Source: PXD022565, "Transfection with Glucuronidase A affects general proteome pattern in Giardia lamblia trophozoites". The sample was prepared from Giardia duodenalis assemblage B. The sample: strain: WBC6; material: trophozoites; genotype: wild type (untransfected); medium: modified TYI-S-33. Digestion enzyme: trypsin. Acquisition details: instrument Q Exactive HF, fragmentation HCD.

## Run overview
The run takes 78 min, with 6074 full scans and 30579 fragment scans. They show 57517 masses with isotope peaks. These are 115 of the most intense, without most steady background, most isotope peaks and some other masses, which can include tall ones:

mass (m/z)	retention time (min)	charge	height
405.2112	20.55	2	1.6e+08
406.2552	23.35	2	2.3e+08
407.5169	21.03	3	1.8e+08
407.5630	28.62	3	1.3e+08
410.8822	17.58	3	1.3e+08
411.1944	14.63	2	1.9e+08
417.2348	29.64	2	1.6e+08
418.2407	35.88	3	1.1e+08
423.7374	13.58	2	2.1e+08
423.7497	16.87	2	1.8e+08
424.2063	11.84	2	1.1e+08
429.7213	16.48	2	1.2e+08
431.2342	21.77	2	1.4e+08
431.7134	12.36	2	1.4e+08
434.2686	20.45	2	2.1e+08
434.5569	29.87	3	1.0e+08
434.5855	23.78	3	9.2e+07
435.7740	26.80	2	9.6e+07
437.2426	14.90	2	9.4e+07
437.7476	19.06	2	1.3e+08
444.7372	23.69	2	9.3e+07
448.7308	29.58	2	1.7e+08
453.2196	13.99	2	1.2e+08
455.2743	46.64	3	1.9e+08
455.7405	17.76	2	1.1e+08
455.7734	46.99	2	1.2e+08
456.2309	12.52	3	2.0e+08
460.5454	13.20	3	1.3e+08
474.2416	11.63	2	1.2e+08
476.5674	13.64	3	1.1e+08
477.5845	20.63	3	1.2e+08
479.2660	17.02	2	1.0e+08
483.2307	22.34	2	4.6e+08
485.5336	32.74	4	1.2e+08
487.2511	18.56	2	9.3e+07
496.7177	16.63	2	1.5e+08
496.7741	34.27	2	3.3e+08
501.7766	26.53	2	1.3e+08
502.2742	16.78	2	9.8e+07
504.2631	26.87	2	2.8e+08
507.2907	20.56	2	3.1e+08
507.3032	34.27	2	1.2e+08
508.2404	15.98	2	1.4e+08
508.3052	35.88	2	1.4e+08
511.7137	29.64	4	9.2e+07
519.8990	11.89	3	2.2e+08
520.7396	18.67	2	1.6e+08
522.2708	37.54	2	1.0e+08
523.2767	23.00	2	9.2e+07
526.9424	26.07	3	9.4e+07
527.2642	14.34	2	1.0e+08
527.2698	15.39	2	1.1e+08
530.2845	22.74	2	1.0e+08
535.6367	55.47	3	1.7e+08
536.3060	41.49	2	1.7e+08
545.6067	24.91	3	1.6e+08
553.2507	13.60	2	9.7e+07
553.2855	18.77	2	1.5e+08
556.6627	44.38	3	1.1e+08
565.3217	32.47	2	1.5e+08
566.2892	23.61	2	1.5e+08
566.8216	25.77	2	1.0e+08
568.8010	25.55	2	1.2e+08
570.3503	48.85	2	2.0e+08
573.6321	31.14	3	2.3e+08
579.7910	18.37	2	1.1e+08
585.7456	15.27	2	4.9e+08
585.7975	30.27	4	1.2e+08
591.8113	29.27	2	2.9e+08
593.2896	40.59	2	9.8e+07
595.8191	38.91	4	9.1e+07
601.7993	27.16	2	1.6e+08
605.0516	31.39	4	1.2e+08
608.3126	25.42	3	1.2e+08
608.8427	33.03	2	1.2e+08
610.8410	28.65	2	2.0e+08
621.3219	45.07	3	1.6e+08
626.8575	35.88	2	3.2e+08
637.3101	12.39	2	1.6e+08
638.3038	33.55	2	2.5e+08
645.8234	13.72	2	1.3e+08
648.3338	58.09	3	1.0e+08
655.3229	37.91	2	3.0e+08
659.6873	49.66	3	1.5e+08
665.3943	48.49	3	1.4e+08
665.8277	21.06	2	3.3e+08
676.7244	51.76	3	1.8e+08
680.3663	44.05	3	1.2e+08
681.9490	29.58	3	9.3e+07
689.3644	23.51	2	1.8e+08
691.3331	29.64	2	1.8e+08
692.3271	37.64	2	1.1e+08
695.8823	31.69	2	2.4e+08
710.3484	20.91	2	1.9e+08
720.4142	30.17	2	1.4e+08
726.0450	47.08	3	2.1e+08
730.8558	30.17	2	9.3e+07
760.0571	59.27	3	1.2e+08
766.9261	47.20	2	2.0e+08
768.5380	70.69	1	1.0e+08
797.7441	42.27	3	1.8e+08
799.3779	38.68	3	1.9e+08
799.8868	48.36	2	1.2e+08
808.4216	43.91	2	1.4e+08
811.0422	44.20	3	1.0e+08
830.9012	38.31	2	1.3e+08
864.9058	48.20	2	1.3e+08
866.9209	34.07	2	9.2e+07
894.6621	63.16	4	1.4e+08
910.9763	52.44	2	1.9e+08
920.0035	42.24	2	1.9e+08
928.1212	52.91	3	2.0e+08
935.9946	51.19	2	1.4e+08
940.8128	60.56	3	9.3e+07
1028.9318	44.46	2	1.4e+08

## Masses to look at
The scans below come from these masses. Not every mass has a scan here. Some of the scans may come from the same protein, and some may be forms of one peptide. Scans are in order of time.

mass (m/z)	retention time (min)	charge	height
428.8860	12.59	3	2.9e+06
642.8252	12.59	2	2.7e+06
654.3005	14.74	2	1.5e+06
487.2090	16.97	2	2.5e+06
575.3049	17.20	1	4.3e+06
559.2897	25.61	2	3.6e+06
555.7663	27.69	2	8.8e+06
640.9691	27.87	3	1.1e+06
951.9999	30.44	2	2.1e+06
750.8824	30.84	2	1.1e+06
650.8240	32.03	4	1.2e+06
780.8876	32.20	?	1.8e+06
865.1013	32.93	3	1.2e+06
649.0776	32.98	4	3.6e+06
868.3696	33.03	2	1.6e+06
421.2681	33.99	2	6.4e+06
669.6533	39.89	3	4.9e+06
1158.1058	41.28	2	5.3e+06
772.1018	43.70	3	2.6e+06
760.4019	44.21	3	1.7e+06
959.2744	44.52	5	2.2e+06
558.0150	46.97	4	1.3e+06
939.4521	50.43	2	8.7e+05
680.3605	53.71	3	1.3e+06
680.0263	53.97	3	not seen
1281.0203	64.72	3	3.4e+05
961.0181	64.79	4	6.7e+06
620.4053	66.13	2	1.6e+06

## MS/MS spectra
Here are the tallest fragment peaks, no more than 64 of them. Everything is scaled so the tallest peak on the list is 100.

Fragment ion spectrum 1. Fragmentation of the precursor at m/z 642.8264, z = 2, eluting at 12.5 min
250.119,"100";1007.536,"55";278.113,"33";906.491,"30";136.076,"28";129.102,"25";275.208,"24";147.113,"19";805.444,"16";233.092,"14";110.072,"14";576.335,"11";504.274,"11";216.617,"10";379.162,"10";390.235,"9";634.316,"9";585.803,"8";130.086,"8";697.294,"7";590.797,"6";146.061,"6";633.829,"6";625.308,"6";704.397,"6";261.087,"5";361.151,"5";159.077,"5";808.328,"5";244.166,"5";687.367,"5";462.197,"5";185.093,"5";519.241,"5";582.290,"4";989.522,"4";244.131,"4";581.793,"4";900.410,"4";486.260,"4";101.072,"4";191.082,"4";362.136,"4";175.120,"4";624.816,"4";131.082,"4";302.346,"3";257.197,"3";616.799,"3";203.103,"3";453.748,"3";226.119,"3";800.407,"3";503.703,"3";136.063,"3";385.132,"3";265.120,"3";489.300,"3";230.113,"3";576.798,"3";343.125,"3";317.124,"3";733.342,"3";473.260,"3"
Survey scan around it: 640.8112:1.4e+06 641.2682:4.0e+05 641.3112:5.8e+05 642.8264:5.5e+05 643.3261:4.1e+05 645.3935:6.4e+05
Ion assignments: {"147.11": "y1", "275.21": "y2", "390.24": "y3", "489.30": "y4", "576.34": "y5", "704.40": "y6", "805.44": "y7", "906.49": "y8", "453.75": "y8 2+", "1007.54": "y9", "504.27": "y9 2+", "585.80": "y10 2+", "278.11": "b2", "379.16": "b3", "129.10": "y1-H2O", "130.09": "y1-NH3", "257.20": "y2-H2O", "687.37": "y6-NH3", "989.52": "y9-H2O", "576.80": "y10-H2O 2+", "261.09": "b2-NH3", "361.15": "b3-H2O", "362.14": "b3-NH3", "462.20": "b4-H2O", "250.12": "a2", "634.32": "prec-NH3 2+", "185.09": "TT-H2O internal", "203.10": "TT internal", "230.11": "TQ internal", "244.13": "DK internal", "265.12": "YT internal", "101.07": "imm Q", "136.08": "imm Y"}
Top candidate: NYTTTQSVDKK
Conf.: high, 99%

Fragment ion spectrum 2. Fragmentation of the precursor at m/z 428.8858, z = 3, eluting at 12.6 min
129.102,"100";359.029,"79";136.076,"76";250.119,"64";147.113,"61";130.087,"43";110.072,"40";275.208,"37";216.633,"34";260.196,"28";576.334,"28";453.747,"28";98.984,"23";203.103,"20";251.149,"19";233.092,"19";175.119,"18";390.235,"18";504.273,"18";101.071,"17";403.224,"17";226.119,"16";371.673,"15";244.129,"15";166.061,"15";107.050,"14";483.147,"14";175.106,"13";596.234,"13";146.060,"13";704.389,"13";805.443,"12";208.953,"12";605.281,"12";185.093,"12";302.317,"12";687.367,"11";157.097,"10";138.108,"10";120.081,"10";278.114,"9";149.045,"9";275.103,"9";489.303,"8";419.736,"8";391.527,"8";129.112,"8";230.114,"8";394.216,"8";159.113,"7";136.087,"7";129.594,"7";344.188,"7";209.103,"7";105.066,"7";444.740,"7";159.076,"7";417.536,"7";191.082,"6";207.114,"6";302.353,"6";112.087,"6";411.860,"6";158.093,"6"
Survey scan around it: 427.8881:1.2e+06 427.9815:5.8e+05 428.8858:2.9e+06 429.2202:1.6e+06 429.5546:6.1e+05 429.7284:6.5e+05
Same neutral mass as scan 1, at another charge and at about the same time. Recurring here: scan 1's y2, y3, y4, y5, y6, y7, y8 2+ and y9 2+.
Ion assignments: {"147.11": "y1", "275.21": "y2", "138.11": "y2 2+", "390.24": "y3", "489.30": "y4", "576.33": "y5", "704.39": "y6", "805.44": "y7", "403.22": "y7 2+", "453.75": "y8 2+", "504.27": "y9 2+", "278.11": "b2", "129.10": "y1-H2O", "130.09": "y1-NH3", "129.59": "y2-NH3 2+", "687.37": "y6-NH3", "344.19": "y6-NH3 2+", "394.22": "y7-H2O 2+", "444.74": "y8-H2O 2+", "250.12": "a2", "101.07": "imm Q", "136.08": "imm Y"}
Top candidate: NYTTTQSVDKK
Conf.: high, 99%

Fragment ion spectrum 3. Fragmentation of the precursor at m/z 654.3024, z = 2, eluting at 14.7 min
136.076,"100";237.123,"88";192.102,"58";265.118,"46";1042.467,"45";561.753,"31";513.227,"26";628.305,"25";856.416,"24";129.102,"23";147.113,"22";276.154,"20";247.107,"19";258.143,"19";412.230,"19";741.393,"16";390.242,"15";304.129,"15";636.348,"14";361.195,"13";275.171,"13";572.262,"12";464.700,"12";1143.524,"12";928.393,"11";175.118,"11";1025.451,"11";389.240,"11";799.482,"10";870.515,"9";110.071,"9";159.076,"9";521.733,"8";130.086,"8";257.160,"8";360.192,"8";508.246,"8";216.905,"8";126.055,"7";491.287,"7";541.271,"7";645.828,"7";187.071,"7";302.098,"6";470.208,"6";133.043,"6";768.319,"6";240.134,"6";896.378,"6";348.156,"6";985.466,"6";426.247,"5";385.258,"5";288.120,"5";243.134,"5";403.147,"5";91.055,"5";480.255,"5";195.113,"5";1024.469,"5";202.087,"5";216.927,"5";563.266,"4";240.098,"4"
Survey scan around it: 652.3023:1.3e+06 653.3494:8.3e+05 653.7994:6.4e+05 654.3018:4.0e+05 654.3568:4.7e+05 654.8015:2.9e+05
Ion assignments: {"147.11": "y1", "275.17": "y2", "412.23": "y3", "541.27": "y4", "628.31": "y5", "741.39": "y6", "856.42": "y7", "985.47": "y8", "1042.47": "y9", "1143.52": "y10", "572.26": "y10 2+", "265.12": "b2", "129.10": "y1-H2O", "130.09": "y1-NH3", "257.16": "y2-H2O", "258.14": "y2-NH3", "1024.47": "y9-H2O", "1025.45": "y9-NH3", "513.23": "y9-NH3 2+", "563.27": "y10-H2O 2+", "247.11": "b2-H2O", "304.13": "b3-H2O", "237.12": "a2", "159.08": "TG internal", "187.07": "GE internal", "288.12": "TGE internal", "302.10": "GED internal", "403.15": "TGED internal", "110.07": "imm H", "136.08": "imm Y"}
Top candidate: YTGEDLSEHQK with an M+1 precursor
Conf.: high, 99%
Protein: Putative nitroreductase TM1586 domain-containing protein (QR46_2640, A0A132NTI2)

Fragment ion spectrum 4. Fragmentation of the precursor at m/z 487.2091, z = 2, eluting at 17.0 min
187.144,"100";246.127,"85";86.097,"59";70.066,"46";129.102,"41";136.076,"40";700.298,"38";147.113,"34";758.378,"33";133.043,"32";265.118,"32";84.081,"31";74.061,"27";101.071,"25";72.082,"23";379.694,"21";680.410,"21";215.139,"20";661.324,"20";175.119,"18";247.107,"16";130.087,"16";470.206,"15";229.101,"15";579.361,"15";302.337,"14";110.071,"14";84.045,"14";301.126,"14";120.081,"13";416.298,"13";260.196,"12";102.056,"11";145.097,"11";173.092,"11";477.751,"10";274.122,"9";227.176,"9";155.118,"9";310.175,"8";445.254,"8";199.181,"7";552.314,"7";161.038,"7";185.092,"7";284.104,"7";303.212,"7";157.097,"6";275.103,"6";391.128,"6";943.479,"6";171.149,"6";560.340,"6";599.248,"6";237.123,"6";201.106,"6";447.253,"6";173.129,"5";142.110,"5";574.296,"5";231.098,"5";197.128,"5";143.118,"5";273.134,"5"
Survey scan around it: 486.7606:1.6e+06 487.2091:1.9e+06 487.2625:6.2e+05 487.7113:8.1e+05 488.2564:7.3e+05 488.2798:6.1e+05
Ion assignments: {"147.11": "y1", "310.18": "y2", "470.21": "y3", "599.25": "y4", "700.30": "y5", "274.12": "b2", "129.10": "y1-H2O", "130.09": "y1-NH3", "133.04": "a1", "246.13": "a2", "391.13": "TEC[Carbamidomethyl] internal", "74.06": "imm T", "84.05": "imm E-H2O", "84.08": "imm K-NH3", "86.10": "imm L/I", "102.06": "imm E", "136.08": "imm Y"}
Top candidate: C[Carbamidomethyl]LTEC[Carbamidomethyl]YK
Conf.: high, 99%

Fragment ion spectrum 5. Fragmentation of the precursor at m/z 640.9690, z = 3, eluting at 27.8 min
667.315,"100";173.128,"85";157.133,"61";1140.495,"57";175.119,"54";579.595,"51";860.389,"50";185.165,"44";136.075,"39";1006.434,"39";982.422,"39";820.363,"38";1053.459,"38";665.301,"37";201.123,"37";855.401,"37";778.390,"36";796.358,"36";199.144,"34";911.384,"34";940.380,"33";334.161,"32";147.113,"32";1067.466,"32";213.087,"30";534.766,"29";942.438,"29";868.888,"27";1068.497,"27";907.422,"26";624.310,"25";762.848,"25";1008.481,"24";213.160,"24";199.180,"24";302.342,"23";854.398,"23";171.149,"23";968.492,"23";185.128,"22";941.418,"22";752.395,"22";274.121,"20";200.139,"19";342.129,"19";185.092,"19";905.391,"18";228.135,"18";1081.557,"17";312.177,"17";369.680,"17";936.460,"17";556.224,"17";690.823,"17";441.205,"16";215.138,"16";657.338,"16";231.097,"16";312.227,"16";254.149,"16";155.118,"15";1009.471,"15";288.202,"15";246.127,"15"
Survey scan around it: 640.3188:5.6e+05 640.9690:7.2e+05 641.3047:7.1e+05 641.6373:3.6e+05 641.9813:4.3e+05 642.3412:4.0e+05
Ion assignments: {"175.12": "y1", "624.31": "y5", "796.36": "y7", "911.38": "y8", "982.42": "y9", "1053.46": "y10", "762.85": "y14 2+", "820.36": "y15 2+", "868.89": "y16 2+", "579.60": "y16 3+", "185.13": "b2", "690.82": "b14-H2O 2+", "157.13": "a2", "342.13": "PDE internal", "556.22": "PDEVD internal", "136.08": "imm Y"}
Top candidate: ALPDEVDKAADGDTNYAR
Conf.: high, 99%
Protein: Uncharacterized protein (QR46_3111, A0A132NS31)

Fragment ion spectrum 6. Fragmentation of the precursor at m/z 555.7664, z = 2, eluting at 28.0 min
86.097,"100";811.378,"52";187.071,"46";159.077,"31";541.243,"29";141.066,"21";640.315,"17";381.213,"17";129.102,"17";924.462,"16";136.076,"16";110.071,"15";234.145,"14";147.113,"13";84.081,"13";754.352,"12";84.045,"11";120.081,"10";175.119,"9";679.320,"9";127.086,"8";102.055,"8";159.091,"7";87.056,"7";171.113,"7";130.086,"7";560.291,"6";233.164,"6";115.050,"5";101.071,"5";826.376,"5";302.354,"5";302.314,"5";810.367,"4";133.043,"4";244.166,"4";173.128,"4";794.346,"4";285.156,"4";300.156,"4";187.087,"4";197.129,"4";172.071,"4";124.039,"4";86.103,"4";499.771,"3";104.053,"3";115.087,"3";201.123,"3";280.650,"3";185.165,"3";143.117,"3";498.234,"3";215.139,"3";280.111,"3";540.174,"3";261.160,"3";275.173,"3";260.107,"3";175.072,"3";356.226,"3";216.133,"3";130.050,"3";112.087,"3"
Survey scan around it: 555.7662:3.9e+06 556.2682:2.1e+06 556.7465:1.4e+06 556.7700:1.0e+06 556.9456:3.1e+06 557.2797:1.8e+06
Ion assignments: {"147.11": "y1", "234.15": "y2", "381.21": "y3", "541.24": "y4", "640.32": "y5", "754.35": "y6", "811.38": "y7", "924.46": "y8", "187.07": "b2", "300.16": "b3", "129.10": "y1-H2O", "130.09": "y1-NH3", "216.13": "y2-H2O", "794.35": "y7-NH3", "159.08": "a2", "143.12": "LG-CO internal", "171.11": "LG internal", "172.07": "GN internal", "260.11": "VC[Carbamidomethyl] internal", "285.16": "LGN internal", "84.05": "imm E-H2O", "84.08": "imm K-NH3", "86.10": "imm L/I", "87.06": "imm N", "102.06": "imm E", "120.08": "imm F", "133.04": "imm C(cam)"}
Top candidate: GELGNVC[Carbamidomethyl]FSK
Conf.: high, 99%

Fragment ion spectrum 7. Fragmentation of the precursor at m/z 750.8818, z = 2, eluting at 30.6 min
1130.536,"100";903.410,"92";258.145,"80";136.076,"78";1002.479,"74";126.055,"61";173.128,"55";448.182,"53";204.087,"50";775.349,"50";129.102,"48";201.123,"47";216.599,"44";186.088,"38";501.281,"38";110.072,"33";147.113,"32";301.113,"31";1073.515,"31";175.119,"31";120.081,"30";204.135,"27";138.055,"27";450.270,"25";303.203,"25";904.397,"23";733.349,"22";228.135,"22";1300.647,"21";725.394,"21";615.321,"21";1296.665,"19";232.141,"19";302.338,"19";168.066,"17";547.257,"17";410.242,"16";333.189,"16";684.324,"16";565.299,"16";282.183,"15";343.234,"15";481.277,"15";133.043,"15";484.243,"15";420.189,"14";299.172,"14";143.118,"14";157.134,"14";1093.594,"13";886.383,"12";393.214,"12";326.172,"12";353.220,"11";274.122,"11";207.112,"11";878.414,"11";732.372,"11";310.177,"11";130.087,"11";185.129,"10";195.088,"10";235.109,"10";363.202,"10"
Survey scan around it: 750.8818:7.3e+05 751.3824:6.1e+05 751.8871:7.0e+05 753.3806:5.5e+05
Ion assignments: {"175.12": "y1", "232.14": "y2", "333.19": "y3", "501.28": "y5", "615.32": "y6", "775.35": "y7", "903.41": "y8", "1002.48": "y9", "1073.52": "y10", "1130.54": "y11", "1300.65": "y13", "201.12": "b2", "258.15": "b3", "886.38": "y8-NH3", "353.22": "b4-H2O", "410.24": "b5-H2O", "481.28": "b6-H2O", "173.13": "a2", "228.14": "VQ internal", "299.17": "AVQ internal", "133.04": "imm C(cam)"}
Top candidate: SLGLGAVQC[Carbamidomethyl]NPATGR
Conf.: high, 99%
Protein: Uncharacterized protein (QR46_3541, A0A132NR23)

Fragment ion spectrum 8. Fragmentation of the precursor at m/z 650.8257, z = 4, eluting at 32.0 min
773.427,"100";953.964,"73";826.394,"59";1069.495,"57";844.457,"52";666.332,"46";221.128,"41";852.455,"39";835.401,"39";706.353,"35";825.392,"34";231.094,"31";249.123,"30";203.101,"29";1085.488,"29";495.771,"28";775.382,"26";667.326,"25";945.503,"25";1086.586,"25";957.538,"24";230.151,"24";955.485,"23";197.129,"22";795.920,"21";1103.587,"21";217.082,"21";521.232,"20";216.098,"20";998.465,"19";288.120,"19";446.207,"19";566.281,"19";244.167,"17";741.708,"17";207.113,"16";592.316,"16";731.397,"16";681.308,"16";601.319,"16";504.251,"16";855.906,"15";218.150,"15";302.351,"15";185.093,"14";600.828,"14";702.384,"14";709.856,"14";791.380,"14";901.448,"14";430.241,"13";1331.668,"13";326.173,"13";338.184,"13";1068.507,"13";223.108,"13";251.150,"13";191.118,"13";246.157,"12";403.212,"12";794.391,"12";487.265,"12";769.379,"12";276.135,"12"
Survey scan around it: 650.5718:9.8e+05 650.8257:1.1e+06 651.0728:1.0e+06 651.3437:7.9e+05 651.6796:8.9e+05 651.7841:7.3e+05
Ion assignments: {"218.15": "y2", "592.32": "y5", "495.77": "y8 2+", "1331.67": "y11", "666.33": "y11 2+", "709.86": "y12 2+", "791.38": "y13 2+", "855.91": "y14 2+", "953.96": "y16 2+", "741.71": "y19 3+", "775.38": "y20 3+", "276.14": "b3", "844.46": "y7-NH3", "487.27": "y8-NH3 2+", "446.21": "b5-H2O", "326.17": "PVE internal"}
Top candidate: GAFTSTKPVEYSPEDERIPYNAK with an M+1 precursor
Conf.: fairly high, 90%

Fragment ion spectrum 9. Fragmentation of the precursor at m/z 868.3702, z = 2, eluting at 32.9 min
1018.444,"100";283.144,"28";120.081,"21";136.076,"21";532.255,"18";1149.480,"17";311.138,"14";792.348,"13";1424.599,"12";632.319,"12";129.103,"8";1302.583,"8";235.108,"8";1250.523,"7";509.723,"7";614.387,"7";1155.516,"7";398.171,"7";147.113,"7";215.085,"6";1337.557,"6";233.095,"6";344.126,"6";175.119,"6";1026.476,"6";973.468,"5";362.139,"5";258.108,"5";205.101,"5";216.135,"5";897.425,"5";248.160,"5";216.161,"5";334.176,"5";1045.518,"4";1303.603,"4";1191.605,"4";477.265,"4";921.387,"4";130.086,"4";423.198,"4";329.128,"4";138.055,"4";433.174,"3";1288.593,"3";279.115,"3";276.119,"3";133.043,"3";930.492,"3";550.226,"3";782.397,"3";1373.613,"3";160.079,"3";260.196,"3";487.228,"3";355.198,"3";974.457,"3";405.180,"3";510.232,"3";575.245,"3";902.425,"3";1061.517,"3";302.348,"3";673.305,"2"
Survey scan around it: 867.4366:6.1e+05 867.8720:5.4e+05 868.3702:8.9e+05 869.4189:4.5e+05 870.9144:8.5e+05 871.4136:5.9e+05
Ion assignments: {"175.12": "y1", "632.32": "y5", "792.35": "y6", "921.39": "y7", "1018.44": "y8", "509.72": "y8 2+", "1149.48": "y9", "575.25": "y9 2+", "1250.52": "y10", "1337.56": "y11", "1424.60": "y12", "311.14": "b2", "398.17": "b3", "283.14": "a2", "205.10": "TM-CO internal", "215.09": "TM-H2O internal", "233.10": "TM internal", "258.11": "SST-H2O internal", "276.12": "SST internal", "120.08": "imm F", "133.04": "imm C(cam)", "136.08": "imm Y"}
Top candidate: FYSSTMPEC[Carbamidomethyl]PSC[Carbamidomethyl]LR with an M+1 precursor
Conf.: high, 99%
Protein: Uncharacterized protein (QR46_3111, A0A132NS31)

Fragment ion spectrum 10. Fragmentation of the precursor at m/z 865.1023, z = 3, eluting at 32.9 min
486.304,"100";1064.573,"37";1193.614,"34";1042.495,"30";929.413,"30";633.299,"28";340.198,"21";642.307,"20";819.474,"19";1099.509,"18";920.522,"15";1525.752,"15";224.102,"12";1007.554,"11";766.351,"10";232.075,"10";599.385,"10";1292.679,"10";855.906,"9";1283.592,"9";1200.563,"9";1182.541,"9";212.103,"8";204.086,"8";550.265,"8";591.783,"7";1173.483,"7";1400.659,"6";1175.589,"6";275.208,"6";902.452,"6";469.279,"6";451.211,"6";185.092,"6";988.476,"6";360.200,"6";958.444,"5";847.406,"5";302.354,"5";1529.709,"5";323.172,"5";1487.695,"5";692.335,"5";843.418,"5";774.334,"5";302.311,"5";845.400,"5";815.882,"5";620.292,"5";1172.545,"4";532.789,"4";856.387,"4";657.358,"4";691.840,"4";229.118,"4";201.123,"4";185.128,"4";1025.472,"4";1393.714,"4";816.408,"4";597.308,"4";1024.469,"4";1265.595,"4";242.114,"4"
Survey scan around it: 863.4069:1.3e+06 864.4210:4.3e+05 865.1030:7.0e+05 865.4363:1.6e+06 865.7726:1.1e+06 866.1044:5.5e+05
Ion assignments: {"275.21": "y2", "486.30": "y4", "599.39": "y5", "819.47": "y7", "920.52": "y8", "1007.55": "y9", "1064.57": "y10", "532.79": "y10 2+", "1193.61": "y11", "597.31": "y11 2+", "1292.68": "y12", "1393.71": "y13", "185.13": "b2", "766.35": "b8", "929.41": "b9", "1042.50": "b10", "1099.51": "b11", "550.27": "b11 2+", "1200.56": "b12", "1400.66": "b14", "1529.71": "b15", "469.28": "y4-NH3", "1175.59": "y11-H2O", "1024.47": "b10-H2O", "1025.47": "b10-NH3", "1182.54": "b12-H2O", "591.78": "b12-H2O 2+", "1283.59": "b13-H2O", "642.31": "b13-H2O 2+", "691.84": "b14-H2O 2+", "692.34": "b14-NH3 2+", "201.12": "TV internal", "212.10": "PN internal", "229.12": "VE internal", "340.20": "PNK internal"}
Top candidate: ALGGHTNDYLGTTVEGSTGYIPNKK
Conf.: high, 99%

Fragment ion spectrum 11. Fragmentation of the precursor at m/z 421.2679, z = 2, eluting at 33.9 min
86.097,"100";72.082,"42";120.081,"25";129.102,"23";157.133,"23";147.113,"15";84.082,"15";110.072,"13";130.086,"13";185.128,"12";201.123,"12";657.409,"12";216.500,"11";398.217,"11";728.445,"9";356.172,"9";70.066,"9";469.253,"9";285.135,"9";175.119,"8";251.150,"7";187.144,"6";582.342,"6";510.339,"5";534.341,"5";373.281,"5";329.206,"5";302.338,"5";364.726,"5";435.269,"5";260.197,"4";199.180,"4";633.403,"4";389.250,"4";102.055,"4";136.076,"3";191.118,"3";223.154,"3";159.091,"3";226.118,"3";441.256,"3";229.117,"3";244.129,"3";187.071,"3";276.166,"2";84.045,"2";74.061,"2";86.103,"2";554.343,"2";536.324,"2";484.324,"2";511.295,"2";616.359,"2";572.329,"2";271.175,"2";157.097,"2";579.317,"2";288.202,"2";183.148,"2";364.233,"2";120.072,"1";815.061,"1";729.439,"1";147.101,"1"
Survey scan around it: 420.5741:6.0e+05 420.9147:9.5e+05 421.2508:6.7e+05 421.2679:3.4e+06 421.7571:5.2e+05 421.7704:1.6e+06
Ion assignments: {"147.11": "y1", "260.20": "y2", "373.28": "y3", "510.34": "y4", "657.41": "y5", "329.21": "y5 2+", "728.45": "y6", "364.73": "y6 2+", "185.13": "b2", "469.25": "b4", "582.34": "b5", "129.10": "y1-H2O", "130.09": "y1-NH3", "157.13": "a2", "554.34": "a5", "223.15": "HL-CO internal", "251.15": "HL internal", "285.14": "FH internal", "356.17": "AFH internal", "364.23": "HLL internal", "398.22": "FHL internal", "84.08": "imm K-NH3", "86.10": "imm L/I", "110.07": "imm H", "120.08": "imm F"}
Top candidate: LAFHLLK
Conf.: high, 99%

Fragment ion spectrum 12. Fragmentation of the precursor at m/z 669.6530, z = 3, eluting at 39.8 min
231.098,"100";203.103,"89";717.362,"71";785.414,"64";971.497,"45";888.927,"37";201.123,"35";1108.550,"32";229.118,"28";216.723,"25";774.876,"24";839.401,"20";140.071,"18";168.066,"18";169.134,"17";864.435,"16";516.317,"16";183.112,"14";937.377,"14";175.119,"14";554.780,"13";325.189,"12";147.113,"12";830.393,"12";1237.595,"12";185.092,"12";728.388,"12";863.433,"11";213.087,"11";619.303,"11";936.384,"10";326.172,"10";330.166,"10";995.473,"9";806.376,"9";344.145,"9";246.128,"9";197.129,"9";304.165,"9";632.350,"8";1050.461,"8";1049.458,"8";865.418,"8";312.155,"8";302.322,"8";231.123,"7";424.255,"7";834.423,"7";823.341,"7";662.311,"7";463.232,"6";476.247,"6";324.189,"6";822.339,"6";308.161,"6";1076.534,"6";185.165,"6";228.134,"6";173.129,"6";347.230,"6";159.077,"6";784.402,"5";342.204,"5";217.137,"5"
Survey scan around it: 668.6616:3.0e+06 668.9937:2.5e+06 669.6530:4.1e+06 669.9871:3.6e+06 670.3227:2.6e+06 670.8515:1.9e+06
Ion assignments: {"175.12": "y1", "304.17": "y2", "516.32": "y4", "728.39": "y6", "785.41": "y7", "971.50": "y8", "1108.55": "y9", "554.78": "y9 2+", "1237.60": "y10", "619.30": "y10 2+", "717.36": "y12 2+", "774.88": "y13 2+", "839.40": "y14 2+", "888.93": "y15 2+", "231.10": "b2", "330.17": "b3", "830.39": "y14-H2O 2+", "213.09": "b2-H2O", "312.16": "b3-H2O", "203.10": "a2", "169.13": "PV-CO internal", "197.13": "PV internal", "201.12": "EV-CO internal", "229.12": "EV internal", "308.16": "PVE-H2O internal", "324.19": "LVE-H2O internal", "326.17": "PVE internal", "342.20": "LVE internal", "344.15": "VED internal", "463.23": "PVEH internal"}
Top candidate: TEVEDPVEHWGPDLVER
Conf.: high, 99%

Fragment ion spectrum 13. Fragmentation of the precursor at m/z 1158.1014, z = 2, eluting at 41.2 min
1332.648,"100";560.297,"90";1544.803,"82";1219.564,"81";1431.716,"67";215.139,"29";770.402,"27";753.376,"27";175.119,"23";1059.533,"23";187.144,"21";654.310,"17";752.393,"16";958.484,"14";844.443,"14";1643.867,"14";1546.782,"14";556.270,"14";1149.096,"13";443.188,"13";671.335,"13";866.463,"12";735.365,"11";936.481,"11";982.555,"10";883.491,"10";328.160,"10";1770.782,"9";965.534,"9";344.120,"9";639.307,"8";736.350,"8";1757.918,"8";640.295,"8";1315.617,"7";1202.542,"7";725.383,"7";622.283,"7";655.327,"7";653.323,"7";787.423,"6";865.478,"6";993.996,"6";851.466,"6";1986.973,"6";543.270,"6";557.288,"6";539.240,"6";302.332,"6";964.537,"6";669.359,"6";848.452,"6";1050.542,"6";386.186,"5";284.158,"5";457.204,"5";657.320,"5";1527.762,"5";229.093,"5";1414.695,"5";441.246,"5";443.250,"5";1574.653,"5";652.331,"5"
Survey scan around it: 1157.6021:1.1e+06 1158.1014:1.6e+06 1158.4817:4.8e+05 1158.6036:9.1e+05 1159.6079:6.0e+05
Ion assignments: none made
Top candidate: no confident match
A peptide near this m/z would explain some peaks: TLIDNNVLVIC[Carbamidomethyl]TNGGGIPC[Carbamidomethyl]KR/2 at m/z 1157.60, with y1 175.12, b2 215.14, b4 443.25, y4 560.30, b6 671.34, b7 770.40, y7 787.42, y8 844.44, b8 883.49, y9 958.48, b9 982.56, y10 1059.53, y11 1219.56, y12 1332.65, y13 1431.72, y14 1544.80, y15 1643.87, y16 1757.92, y18 1986.97

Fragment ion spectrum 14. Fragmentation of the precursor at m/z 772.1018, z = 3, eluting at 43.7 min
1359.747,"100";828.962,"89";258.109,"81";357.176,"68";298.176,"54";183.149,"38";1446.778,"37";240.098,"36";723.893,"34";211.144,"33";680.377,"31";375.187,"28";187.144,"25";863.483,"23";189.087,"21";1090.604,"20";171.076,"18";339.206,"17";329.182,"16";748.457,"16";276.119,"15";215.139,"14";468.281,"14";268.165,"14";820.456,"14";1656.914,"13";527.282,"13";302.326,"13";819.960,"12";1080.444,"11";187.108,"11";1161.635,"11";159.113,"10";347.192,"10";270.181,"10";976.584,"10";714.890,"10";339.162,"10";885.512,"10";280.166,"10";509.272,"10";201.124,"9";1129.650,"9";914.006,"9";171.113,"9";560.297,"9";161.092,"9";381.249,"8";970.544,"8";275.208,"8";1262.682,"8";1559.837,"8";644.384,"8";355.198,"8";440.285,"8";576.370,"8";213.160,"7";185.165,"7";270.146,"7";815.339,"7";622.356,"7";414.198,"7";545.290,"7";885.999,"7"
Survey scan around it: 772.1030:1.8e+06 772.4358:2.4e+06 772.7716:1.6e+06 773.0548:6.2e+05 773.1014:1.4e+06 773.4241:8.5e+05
Ion assignments: {"275.21": "y2", "576.37": "y5", "748.46": "y7", "863.48": "y8", "1090.60": "y10", "1161.64": "y11", "1262.68": "y12", "1359.75": "y13", "680.38": "y13 2+", "1446.78": "y14", "723.89": "y14 2+", "1656.91": "y16", "828.96": "y16 2+", "885.51": "y17 2+", "914.01": "y18 2+", "189.09": "b2", "276.12": "b3", "375.19": "b4", "545.29": "b6", "714.89": "y14-H2O 2+", "819.96": "y16-H2O 2+", "820.46": "y16-NH3 2+", "171.08": "b2-H2O", "258.11": "b3-H2O", "357.18": "b4-H2O", "527.28": "b6-H2O", "161.09": "a2", "347.19": "a4", "159.11": "SV-CO internal", "171.11": "IG internal", "183.15": "LP-CO internal", "185.17": "VI-CO internal", "187.11": "SV internal", "187.14": "TL-CO internal", "201.12": "LS internal", "211.14": "LP internal", "213.16": "VI internal", "215.14": "TL internal", "268.17": "GLP internal", "270.15": "PTA internal", "270.18": "VIG internal", "280.17": "PLS-H2O internal", "298.18": "PLS internal", "381.25": "IGLP internal", "414.20": "ANID internal"}
Top candidate: STSVIGLPLSPTANIDTASTLKK
Conf.: high, 99%

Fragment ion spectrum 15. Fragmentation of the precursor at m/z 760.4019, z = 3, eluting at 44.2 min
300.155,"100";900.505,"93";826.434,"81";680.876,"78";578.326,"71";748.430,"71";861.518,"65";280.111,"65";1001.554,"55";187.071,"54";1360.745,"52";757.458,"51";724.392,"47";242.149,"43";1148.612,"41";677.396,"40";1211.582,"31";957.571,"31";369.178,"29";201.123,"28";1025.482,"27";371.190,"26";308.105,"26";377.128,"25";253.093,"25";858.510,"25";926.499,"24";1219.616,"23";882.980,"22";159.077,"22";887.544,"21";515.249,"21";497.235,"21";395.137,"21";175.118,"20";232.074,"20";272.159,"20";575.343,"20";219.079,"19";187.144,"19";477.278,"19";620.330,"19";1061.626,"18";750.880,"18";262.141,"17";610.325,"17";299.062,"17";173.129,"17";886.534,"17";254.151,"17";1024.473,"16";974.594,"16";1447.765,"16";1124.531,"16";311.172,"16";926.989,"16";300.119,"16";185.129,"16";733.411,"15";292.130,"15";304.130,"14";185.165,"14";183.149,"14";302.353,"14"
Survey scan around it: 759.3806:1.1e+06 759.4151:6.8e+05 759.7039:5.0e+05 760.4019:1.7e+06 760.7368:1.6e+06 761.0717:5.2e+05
Ion assignments: {"477.28": "y4", "578.33": "y5", "677.40": "y6", "748.43": "y7", "861.52": "y8", "974.59": "y9", "1061.63": "y10", "1360.75": "y13", "680.88": "y13 2+", "1447.77": "y14", "724.39": "y14 2+", "826.43": "y16 2+", "882.98": "y17 2+", "926.50": "y18 2+", "187.07": "b2", "300.16": "b3", "515.25": "b5", "957.57": "y9-NH3", "497.24": "b5-H2O", "610.33": "b6-H2O", "159.08": "a2", "272.16": "a3", "173.13": "SI-CO internal", "185.13": "IA internal", "201.12": "SI internal", "242.15": "IQ internal", "292.13": "GFS internal", "300.12": "SPD internal"}
Top candidate: ADIQSIGFSPDSSIIAVTSSRK
Conf.: high, 99%

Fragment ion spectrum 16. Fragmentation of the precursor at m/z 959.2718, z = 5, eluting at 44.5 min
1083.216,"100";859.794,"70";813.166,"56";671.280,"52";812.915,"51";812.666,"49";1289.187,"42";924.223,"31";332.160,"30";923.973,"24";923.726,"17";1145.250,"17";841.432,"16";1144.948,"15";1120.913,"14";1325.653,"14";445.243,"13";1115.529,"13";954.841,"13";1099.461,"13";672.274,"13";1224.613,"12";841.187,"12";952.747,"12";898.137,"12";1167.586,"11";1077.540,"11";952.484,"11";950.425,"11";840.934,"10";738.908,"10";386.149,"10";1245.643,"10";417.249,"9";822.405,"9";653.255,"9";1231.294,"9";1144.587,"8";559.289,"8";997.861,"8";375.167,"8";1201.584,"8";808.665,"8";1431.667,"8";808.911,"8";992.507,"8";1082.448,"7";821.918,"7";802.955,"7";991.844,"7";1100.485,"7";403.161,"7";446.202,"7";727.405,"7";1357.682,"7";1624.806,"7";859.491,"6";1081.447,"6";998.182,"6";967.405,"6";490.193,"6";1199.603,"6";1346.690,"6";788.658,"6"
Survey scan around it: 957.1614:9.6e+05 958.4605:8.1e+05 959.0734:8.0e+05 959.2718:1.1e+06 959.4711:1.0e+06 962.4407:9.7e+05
Ion assignments: none made
Top candidate: unknown

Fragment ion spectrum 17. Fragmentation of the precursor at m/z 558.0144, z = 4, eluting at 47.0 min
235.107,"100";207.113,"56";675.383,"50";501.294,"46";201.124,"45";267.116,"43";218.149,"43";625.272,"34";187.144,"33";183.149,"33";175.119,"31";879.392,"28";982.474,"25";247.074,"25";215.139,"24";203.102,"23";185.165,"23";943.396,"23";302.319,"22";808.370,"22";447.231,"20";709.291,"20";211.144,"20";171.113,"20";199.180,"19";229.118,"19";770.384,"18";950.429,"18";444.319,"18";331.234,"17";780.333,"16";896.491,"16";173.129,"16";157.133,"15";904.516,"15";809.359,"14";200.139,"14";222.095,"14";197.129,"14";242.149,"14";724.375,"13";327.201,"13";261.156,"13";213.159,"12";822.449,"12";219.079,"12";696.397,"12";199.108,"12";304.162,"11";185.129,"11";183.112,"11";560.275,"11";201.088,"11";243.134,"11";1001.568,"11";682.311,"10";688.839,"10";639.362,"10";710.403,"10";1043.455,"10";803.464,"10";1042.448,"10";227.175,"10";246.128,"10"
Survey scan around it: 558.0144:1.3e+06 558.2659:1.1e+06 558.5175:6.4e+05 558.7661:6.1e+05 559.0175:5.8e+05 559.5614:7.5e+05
Ion assignments: none made
Top candidate: no confident match

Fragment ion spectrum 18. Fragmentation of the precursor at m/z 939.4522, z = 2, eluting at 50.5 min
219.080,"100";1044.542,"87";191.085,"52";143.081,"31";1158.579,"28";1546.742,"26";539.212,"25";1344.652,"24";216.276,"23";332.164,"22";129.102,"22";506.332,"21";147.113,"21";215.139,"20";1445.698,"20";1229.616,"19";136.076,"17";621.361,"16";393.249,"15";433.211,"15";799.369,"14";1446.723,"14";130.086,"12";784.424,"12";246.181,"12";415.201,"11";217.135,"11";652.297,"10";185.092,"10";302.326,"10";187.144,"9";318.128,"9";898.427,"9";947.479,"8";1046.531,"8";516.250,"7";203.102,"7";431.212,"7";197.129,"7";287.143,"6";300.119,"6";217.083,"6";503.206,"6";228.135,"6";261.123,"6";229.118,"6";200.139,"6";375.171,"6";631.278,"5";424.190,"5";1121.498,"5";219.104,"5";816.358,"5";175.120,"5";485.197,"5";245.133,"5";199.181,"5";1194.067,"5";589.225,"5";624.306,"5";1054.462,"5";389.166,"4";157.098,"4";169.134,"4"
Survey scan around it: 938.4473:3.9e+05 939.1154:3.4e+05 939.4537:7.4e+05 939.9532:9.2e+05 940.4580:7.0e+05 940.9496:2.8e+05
Ion assignments: {"147.11": "y1", "246.18": "y2", "393.25": "y3", "506.33": "y4", "621.36": "y5", "784.42": "y6", "947.48": "y7", "1044.54": "y8", "1158.58": "y9", "1229.62": "y10", "1344.65": "y11", "1445.70": "y12", "1546.74": "y13", "219.08": "b2", "332.16": "b3", "433.21": "b4", "129.10": "y1-H2O", "130.09": "y1-NH3", "415.20": "b4-H2O", "516.25": "b5-H2O", "631.28": "b6-H2O", "816.36": "b8-H2O", "191.09": "a2", "185.09": "TT-H2O internal", "187.14": "IT-CO internal", "197.13": "IT-H2O internal", "203.10": "TT internal", "215.14": "IT internal", "217.08": "TD internal", "217.14": "MI-CO internal", "229.12": "DL internal", "245.13": "MI internal", "261.12": "PY internal", "300.12": "TTD-H2O internal", "318.13": "TTD internal", "389.17": "TTDA internal", "431.21": "ITTD internal", "539.21": "PYYD internal", "652.30": "PYYDL internal", "799.37": "PYYDLF internal", "136.08": "imm Y"}
Top candidate: SMITTDANPYYDLFVK
Conf.: high, 99%

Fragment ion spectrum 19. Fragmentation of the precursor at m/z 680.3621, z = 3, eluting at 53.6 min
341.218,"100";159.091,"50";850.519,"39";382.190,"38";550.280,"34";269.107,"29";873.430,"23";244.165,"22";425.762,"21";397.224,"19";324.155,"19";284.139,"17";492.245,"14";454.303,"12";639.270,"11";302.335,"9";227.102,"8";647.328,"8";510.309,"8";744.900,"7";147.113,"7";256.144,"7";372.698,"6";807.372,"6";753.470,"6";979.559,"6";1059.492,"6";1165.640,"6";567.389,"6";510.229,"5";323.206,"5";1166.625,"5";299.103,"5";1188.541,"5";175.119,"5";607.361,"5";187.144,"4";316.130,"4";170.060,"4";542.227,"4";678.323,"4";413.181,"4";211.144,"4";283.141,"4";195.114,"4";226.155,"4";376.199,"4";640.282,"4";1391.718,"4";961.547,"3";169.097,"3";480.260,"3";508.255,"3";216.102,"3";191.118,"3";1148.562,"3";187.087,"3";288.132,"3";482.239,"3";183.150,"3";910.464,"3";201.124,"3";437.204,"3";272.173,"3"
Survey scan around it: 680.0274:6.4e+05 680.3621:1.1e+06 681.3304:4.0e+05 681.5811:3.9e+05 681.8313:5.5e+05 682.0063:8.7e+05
Ion assignments: {"147.11": "y1", "244.17": "y2", "341.22": "y3", "454.30": "y4", "567.39": "y5", "753.47": "y6", "850.52": "y7", "425.76": "y7 2+", "979.56": "y8", "1165.64": "y9", "744.90": "y12 2+", "269.11": "b2", "382.19": "b3", "550.28": "b5", "647.33": "b6", "372.70": "b7 2+", "873.43": "b8", "1188.54": "b10", "226.16": "y2-H2O", "323.21": "y3-H2O", "961.55": "y8-H2O", "169.10": "PA internal", "183.15": "IP-CO internal", "195.11": "PP internal", "211.14": "IP internal", "227.10": "PE internal", "256.14": "PW-CO internal", "284.14": "PW internal", "288.13": "EW-CO internal", "316.13": "EW internal", "324.16": "PPE internal", "397.22": "PWI internal", "413.18": "PEW internal", "492.25": "PAPPE internal", "510.31": "PWIL internal", "542.23": "PEWE internal", "607.36": "PWILP internal", "678.32": "PAPPEW internal", "159.09": "imm W"}
Top candidate: MHIPAPPEWEPWILPPK with an M+1 precursor
Conf.: high, 99%
Protein: Uncharacterized protein (QR46_3111, A0A132NS31)

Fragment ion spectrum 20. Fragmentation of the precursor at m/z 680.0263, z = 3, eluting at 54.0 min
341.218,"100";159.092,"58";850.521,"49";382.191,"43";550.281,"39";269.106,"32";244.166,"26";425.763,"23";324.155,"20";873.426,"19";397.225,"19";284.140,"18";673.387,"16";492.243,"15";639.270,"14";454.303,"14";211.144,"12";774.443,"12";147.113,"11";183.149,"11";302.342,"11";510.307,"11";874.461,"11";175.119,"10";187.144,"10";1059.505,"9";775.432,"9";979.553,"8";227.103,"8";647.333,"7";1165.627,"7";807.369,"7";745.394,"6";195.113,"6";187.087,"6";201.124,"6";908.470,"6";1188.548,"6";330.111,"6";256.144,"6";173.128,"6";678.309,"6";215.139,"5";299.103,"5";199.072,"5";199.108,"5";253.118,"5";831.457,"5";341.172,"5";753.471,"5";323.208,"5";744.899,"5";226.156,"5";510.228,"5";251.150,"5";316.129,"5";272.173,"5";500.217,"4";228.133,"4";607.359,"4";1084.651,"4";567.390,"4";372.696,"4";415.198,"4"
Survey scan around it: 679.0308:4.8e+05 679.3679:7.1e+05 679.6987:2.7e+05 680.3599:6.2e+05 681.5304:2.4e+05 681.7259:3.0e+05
Ion assignments: {"147.11": "y1", "244.17": "y2", "341.22": "y3", "454.30": "y4", "567.39": "y5", "753.47": "y6", "850.52": "y7", "425.76": "y7 2+", "979.55": "y8", "1165.63": "y9", "744.90": "y12 2+", "269.11": "b2", "382.19": "b3", "550.28": "b5", "647.33": "b6", "372.70": "b7 2+", "873.43": "b8", "1059.51": "b9", "1188.55": "b10", "226.16": "y2-H2O", "323.21": "y3-H2O", "183.15": "IP-CO internal", "195.11": "PP internal", "199.11": "PE-CO internal", "211.14": "IP internal", "227.10": "PE internal", "251.15": "HI internal", "256.14": "PW-CO internal", "284.14": "PW internal", "316.13": "EW internal", "324.16": "PPE internal", "397.23": "PWI internal", "492.24": "PAPPE internal", "510.31": "PWIL internal", "607.36": "PWILP internal", "159.09": "imm W", "745.39": "y12 2+ isotope"}
Top candidate: MHIPAPPEWEPWILPPK
Conf.: high, 99%
Protein: Uncharacterized protein (QR46_3111, A0A132NS31)

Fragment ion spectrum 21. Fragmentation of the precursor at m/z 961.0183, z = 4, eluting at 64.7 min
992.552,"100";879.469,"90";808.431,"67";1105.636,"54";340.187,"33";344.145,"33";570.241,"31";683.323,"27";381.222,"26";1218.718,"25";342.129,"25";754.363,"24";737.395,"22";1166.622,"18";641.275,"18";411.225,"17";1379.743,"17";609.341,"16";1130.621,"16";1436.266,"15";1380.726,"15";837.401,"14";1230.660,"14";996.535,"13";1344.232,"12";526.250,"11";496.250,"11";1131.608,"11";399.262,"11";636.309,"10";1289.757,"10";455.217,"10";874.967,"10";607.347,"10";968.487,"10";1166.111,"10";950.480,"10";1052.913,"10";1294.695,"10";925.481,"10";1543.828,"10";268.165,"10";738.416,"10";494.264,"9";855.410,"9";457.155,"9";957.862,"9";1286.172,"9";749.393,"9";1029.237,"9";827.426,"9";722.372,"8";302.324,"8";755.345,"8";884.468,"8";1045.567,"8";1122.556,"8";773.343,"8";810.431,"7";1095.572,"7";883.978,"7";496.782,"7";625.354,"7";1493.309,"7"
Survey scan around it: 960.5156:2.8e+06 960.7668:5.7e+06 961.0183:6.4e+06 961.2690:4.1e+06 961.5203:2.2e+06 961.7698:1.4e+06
Ion assignments: {"381.22": "y3", "496.25": "y4", "609.34": "y5", "737.40": "y6", "808.43": "y7", "879.47": "y8", "992.55": "y9", "496.78": "y9 2+", "1105.64": "y10", "1218.72": "y11", "1289.76": "y12", "874.97": "y16 2+", "1045.57": "y19 2+", "1130.62": "y21 2+", "1230.66": "y23 2+", "1294.70": "y24 2+", "1344.23": "y25 2+", "1436.27": "y27 2+", "957.86": "y27 3+", "1029.24": "y29 3+", "1052.91": "y30 3+", "344.15": "b3", "570.24": "b5", "683.32": "b6", "754.36": "b7", "855.41": "b8", "968.49": "b9", "1379.74": "b13", "1286.17": "y24-NH3 2+", "837.40": "b8-H2O", "950.48": "b9-H2O", "340.19": "PEL internal", "342.13": "DPE internal", "399.26": "LATI internal", "411.23": "PELA internal", "455.22": "DPEL internal", "457.16": "DDPE internal", "625.35": "PELATI internal"}
Top candidate: IDDPELATILAVQEAGLVNKNDETALIIAAQLDHPK with an M+2 precursor
Conf.: high, 99%

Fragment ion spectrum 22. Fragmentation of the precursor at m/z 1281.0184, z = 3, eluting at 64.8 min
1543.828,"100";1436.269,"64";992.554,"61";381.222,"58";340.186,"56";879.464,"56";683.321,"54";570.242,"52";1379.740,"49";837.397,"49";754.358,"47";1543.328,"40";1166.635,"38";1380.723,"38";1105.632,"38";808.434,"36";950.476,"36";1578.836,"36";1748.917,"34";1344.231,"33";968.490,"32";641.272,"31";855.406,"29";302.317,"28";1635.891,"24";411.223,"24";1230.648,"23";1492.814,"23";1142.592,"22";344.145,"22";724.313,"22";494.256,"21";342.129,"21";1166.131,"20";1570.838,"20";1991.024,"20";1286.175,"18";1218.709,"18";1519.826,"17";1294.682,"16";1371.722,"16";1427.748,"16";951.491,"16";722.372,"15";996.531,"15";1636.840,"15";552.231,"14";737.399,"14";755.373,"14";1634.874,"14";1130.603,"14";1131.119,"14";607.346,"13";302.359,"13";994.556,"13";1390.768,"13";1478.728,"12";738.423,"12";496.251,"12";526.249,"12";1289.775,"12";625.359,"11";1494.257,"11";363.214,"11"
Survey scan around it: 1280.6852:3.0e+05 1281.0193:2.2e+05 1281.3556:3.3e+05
Ion assignments: {"381.22": "y3", "496.25": "y4", "737.40": "y6", "808.43": "y7", "879.46": "y8", "992.55": "y9", "1105.63": "y10", "1218.71": "y11", "1289.78": "y12", "1519.83": "y14", "1634.87": "y15", "1748.92": "y16", "1991.02": "y18", "1130.60": "y21 2+", "1166.13": "y22 2+", "1230.65": "y23 2+", "1294.68": "y24 2+", "1344.23": "y25 2+", "1436.27": "y27 2+", "1492.81": "y28 2+", "1543.33": "y29 2+", "1578.84": "y30 2+", "344.15": "b3", "570.24": "b5", "683.32": "b6", "754.36": "b7", "855.41": "b8", "968.49": "b9", "1379.74": "b13", "1636.84": "b16", "363.21": "y3-H2O", "1286.18": "y24-NH3 2+", "1427.75": "y27-NH3 2+", "552.23": "b5-H2O", "837.40": "b8-H2O", "950.48": "b9-H2O", "340.19": "PEL internal", "342.13": "DPE internal", "411.22": "PELA internal", "1166.64": "y22 2+ isotope", "1543.83": "y29 2+ isotope", "1635.89": "y15 isotope"}
Top candidate: IDDPELATILAVQEAGLVNKNDETALIIAAQLDHPK with an M+2 precursor
Conf.: high, 99%

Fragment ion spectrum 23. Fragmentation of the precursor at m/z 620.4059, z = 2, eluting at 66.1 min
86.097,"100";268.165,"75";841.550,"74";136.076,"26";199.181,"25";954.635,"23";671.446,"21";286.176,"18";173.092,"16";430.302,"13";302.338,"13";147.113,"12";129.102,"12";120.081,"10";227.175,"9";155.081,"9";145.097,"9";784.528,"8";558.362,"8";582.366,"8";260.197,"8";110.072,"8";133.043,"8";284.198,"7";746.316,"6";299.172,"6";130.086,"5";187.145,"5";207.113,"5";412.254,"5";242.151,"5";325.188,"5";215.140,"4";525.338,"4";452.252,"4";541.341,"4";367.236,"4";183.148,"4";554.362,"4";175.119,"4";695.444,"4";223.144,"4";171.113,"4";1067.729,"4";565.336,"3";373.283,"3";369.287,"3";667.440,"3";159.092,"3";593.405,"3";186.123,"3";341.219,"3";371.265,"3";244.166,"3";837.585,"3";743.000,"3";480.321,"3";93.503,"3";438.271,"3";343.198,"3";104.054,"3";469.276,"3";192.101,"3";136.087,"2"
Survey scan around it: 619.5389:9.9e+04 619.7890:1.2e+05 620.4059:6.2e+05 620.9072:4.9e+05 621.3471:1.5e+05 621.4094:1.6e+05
Ion assignments: {"147.11": "y1", "260.20": "y2", "373.28": "y3", "430.30": "y4", "558.36": "y5", "671.45": "y6", "784.53": "y7", "841.55": "y8", "954.64": "y9", "1067.73": "y10", "173.09": "b2", "286.18": "b3", "129.10": "y1-H2O", "130.09": "y1-NH3", "541.34": "y5-NH3", "155.08": "b2-H2O", "268.17": "b3-H2O", "438.27": "b5-H2O", "145.10": "a2", "171.11": "IG internal", "187.15": "TL-CO internal", "199.18": "LI-CO internal", "215.14": "TL internal", "227.18": "LI internal", "242.15": "LQ internal", "284.20": "LIG internal", "299.17": "LQG internal", "412.25": "GILQ internal", "86.10": "imm L/I"}
Top candidate: ATLIGILQGLIK
Conf.: high, 99%

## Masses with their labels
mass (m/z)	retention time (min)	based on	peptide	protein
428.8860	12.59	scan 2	NYTTTQSVDKK	-
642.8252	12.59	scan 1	NYTTTQSVDKK	-
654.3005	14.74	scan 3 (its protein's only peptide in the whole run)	YTGEDLSEHQK with an M+1 precursor	Putative nitroreductase TM1586 domain-containing protein (A0A132NTI2) (rests on one peptide)
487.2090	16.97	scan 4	C[Carbamidomethyl]LTEC[Carbamidomethyl]YK	-
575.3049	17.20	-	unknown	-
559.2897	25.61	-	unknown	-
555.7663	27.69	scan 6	GELGNVC[Carbamidomethyl]FSK	-
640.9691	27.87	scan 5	ALPDEVDKAADGDTNYAR	Uncharacterized protein (A0A132NS31)
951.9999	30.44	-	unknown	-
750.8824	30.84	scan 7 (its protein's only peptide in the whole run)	SLGLGAVQC[Carbamidomethyl]NPATGR	Uncharacterized protein (A0A132NR23) (rests on one peptide)
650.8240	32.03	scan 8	GAFTSTKPVEYSPEDERIPYNAK with an M+1 precursor	-
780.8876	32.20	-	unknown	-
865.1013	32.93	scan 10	ALGGHTNDYLGTTVEGSTGYIPNKK	-
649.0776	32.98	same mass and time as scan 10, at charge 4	ALGGHTNDYLGTTVEGSTGYIPNKK	-
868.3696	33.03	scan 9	FYSSTMPEC[Carbamidomethyl]PSC[Carbamidomethyl]LR with an M+1 precursor	Uncharacterized protein (A0A132NS31)
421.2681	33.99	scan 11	LAFHLLK	-
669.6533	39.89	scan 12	TEVEDPVEHWGPDLVER	-
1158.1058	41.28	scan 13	unknown	-
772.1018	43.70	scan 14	STSVIGLPLSPTANIDTASTLKK	-
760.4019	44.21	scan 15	ADIQSIGFSPDSSIIAVTSSRK	-
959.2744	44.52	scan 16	unknown	-
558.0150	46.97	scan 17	unknown	-
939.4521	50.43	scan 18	SMITTDANPYYDLFVK	-
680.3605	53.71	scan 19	MHIPAPPEWEPWILPPK with an M+1 precursor	Uncharacterized protein (A0A132NS31)
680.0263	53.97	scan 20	MHIPAPPEWEPWILPPK	Uncharacterized protein (A0A132NS31)
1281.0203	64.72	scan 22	IDDPELATILAVQEAGLVNKNDETALIIAAQLDHPK with an M+2 precursor	-
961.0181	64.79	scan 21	IDDPELATILAVQEAGLVNKNDETALIIAAQLDHPK with an M+2 precursor	-
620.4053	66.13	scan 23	ATLIGILQGLIK	-

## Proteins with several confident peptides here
- Scans 5, 9, 19 and 20: 3 peptides of Uncharacterized protein (QR46_3111, A0A132NS31). These scans cover residues 48-64, 77-90 and 238-255 of its 446 residues.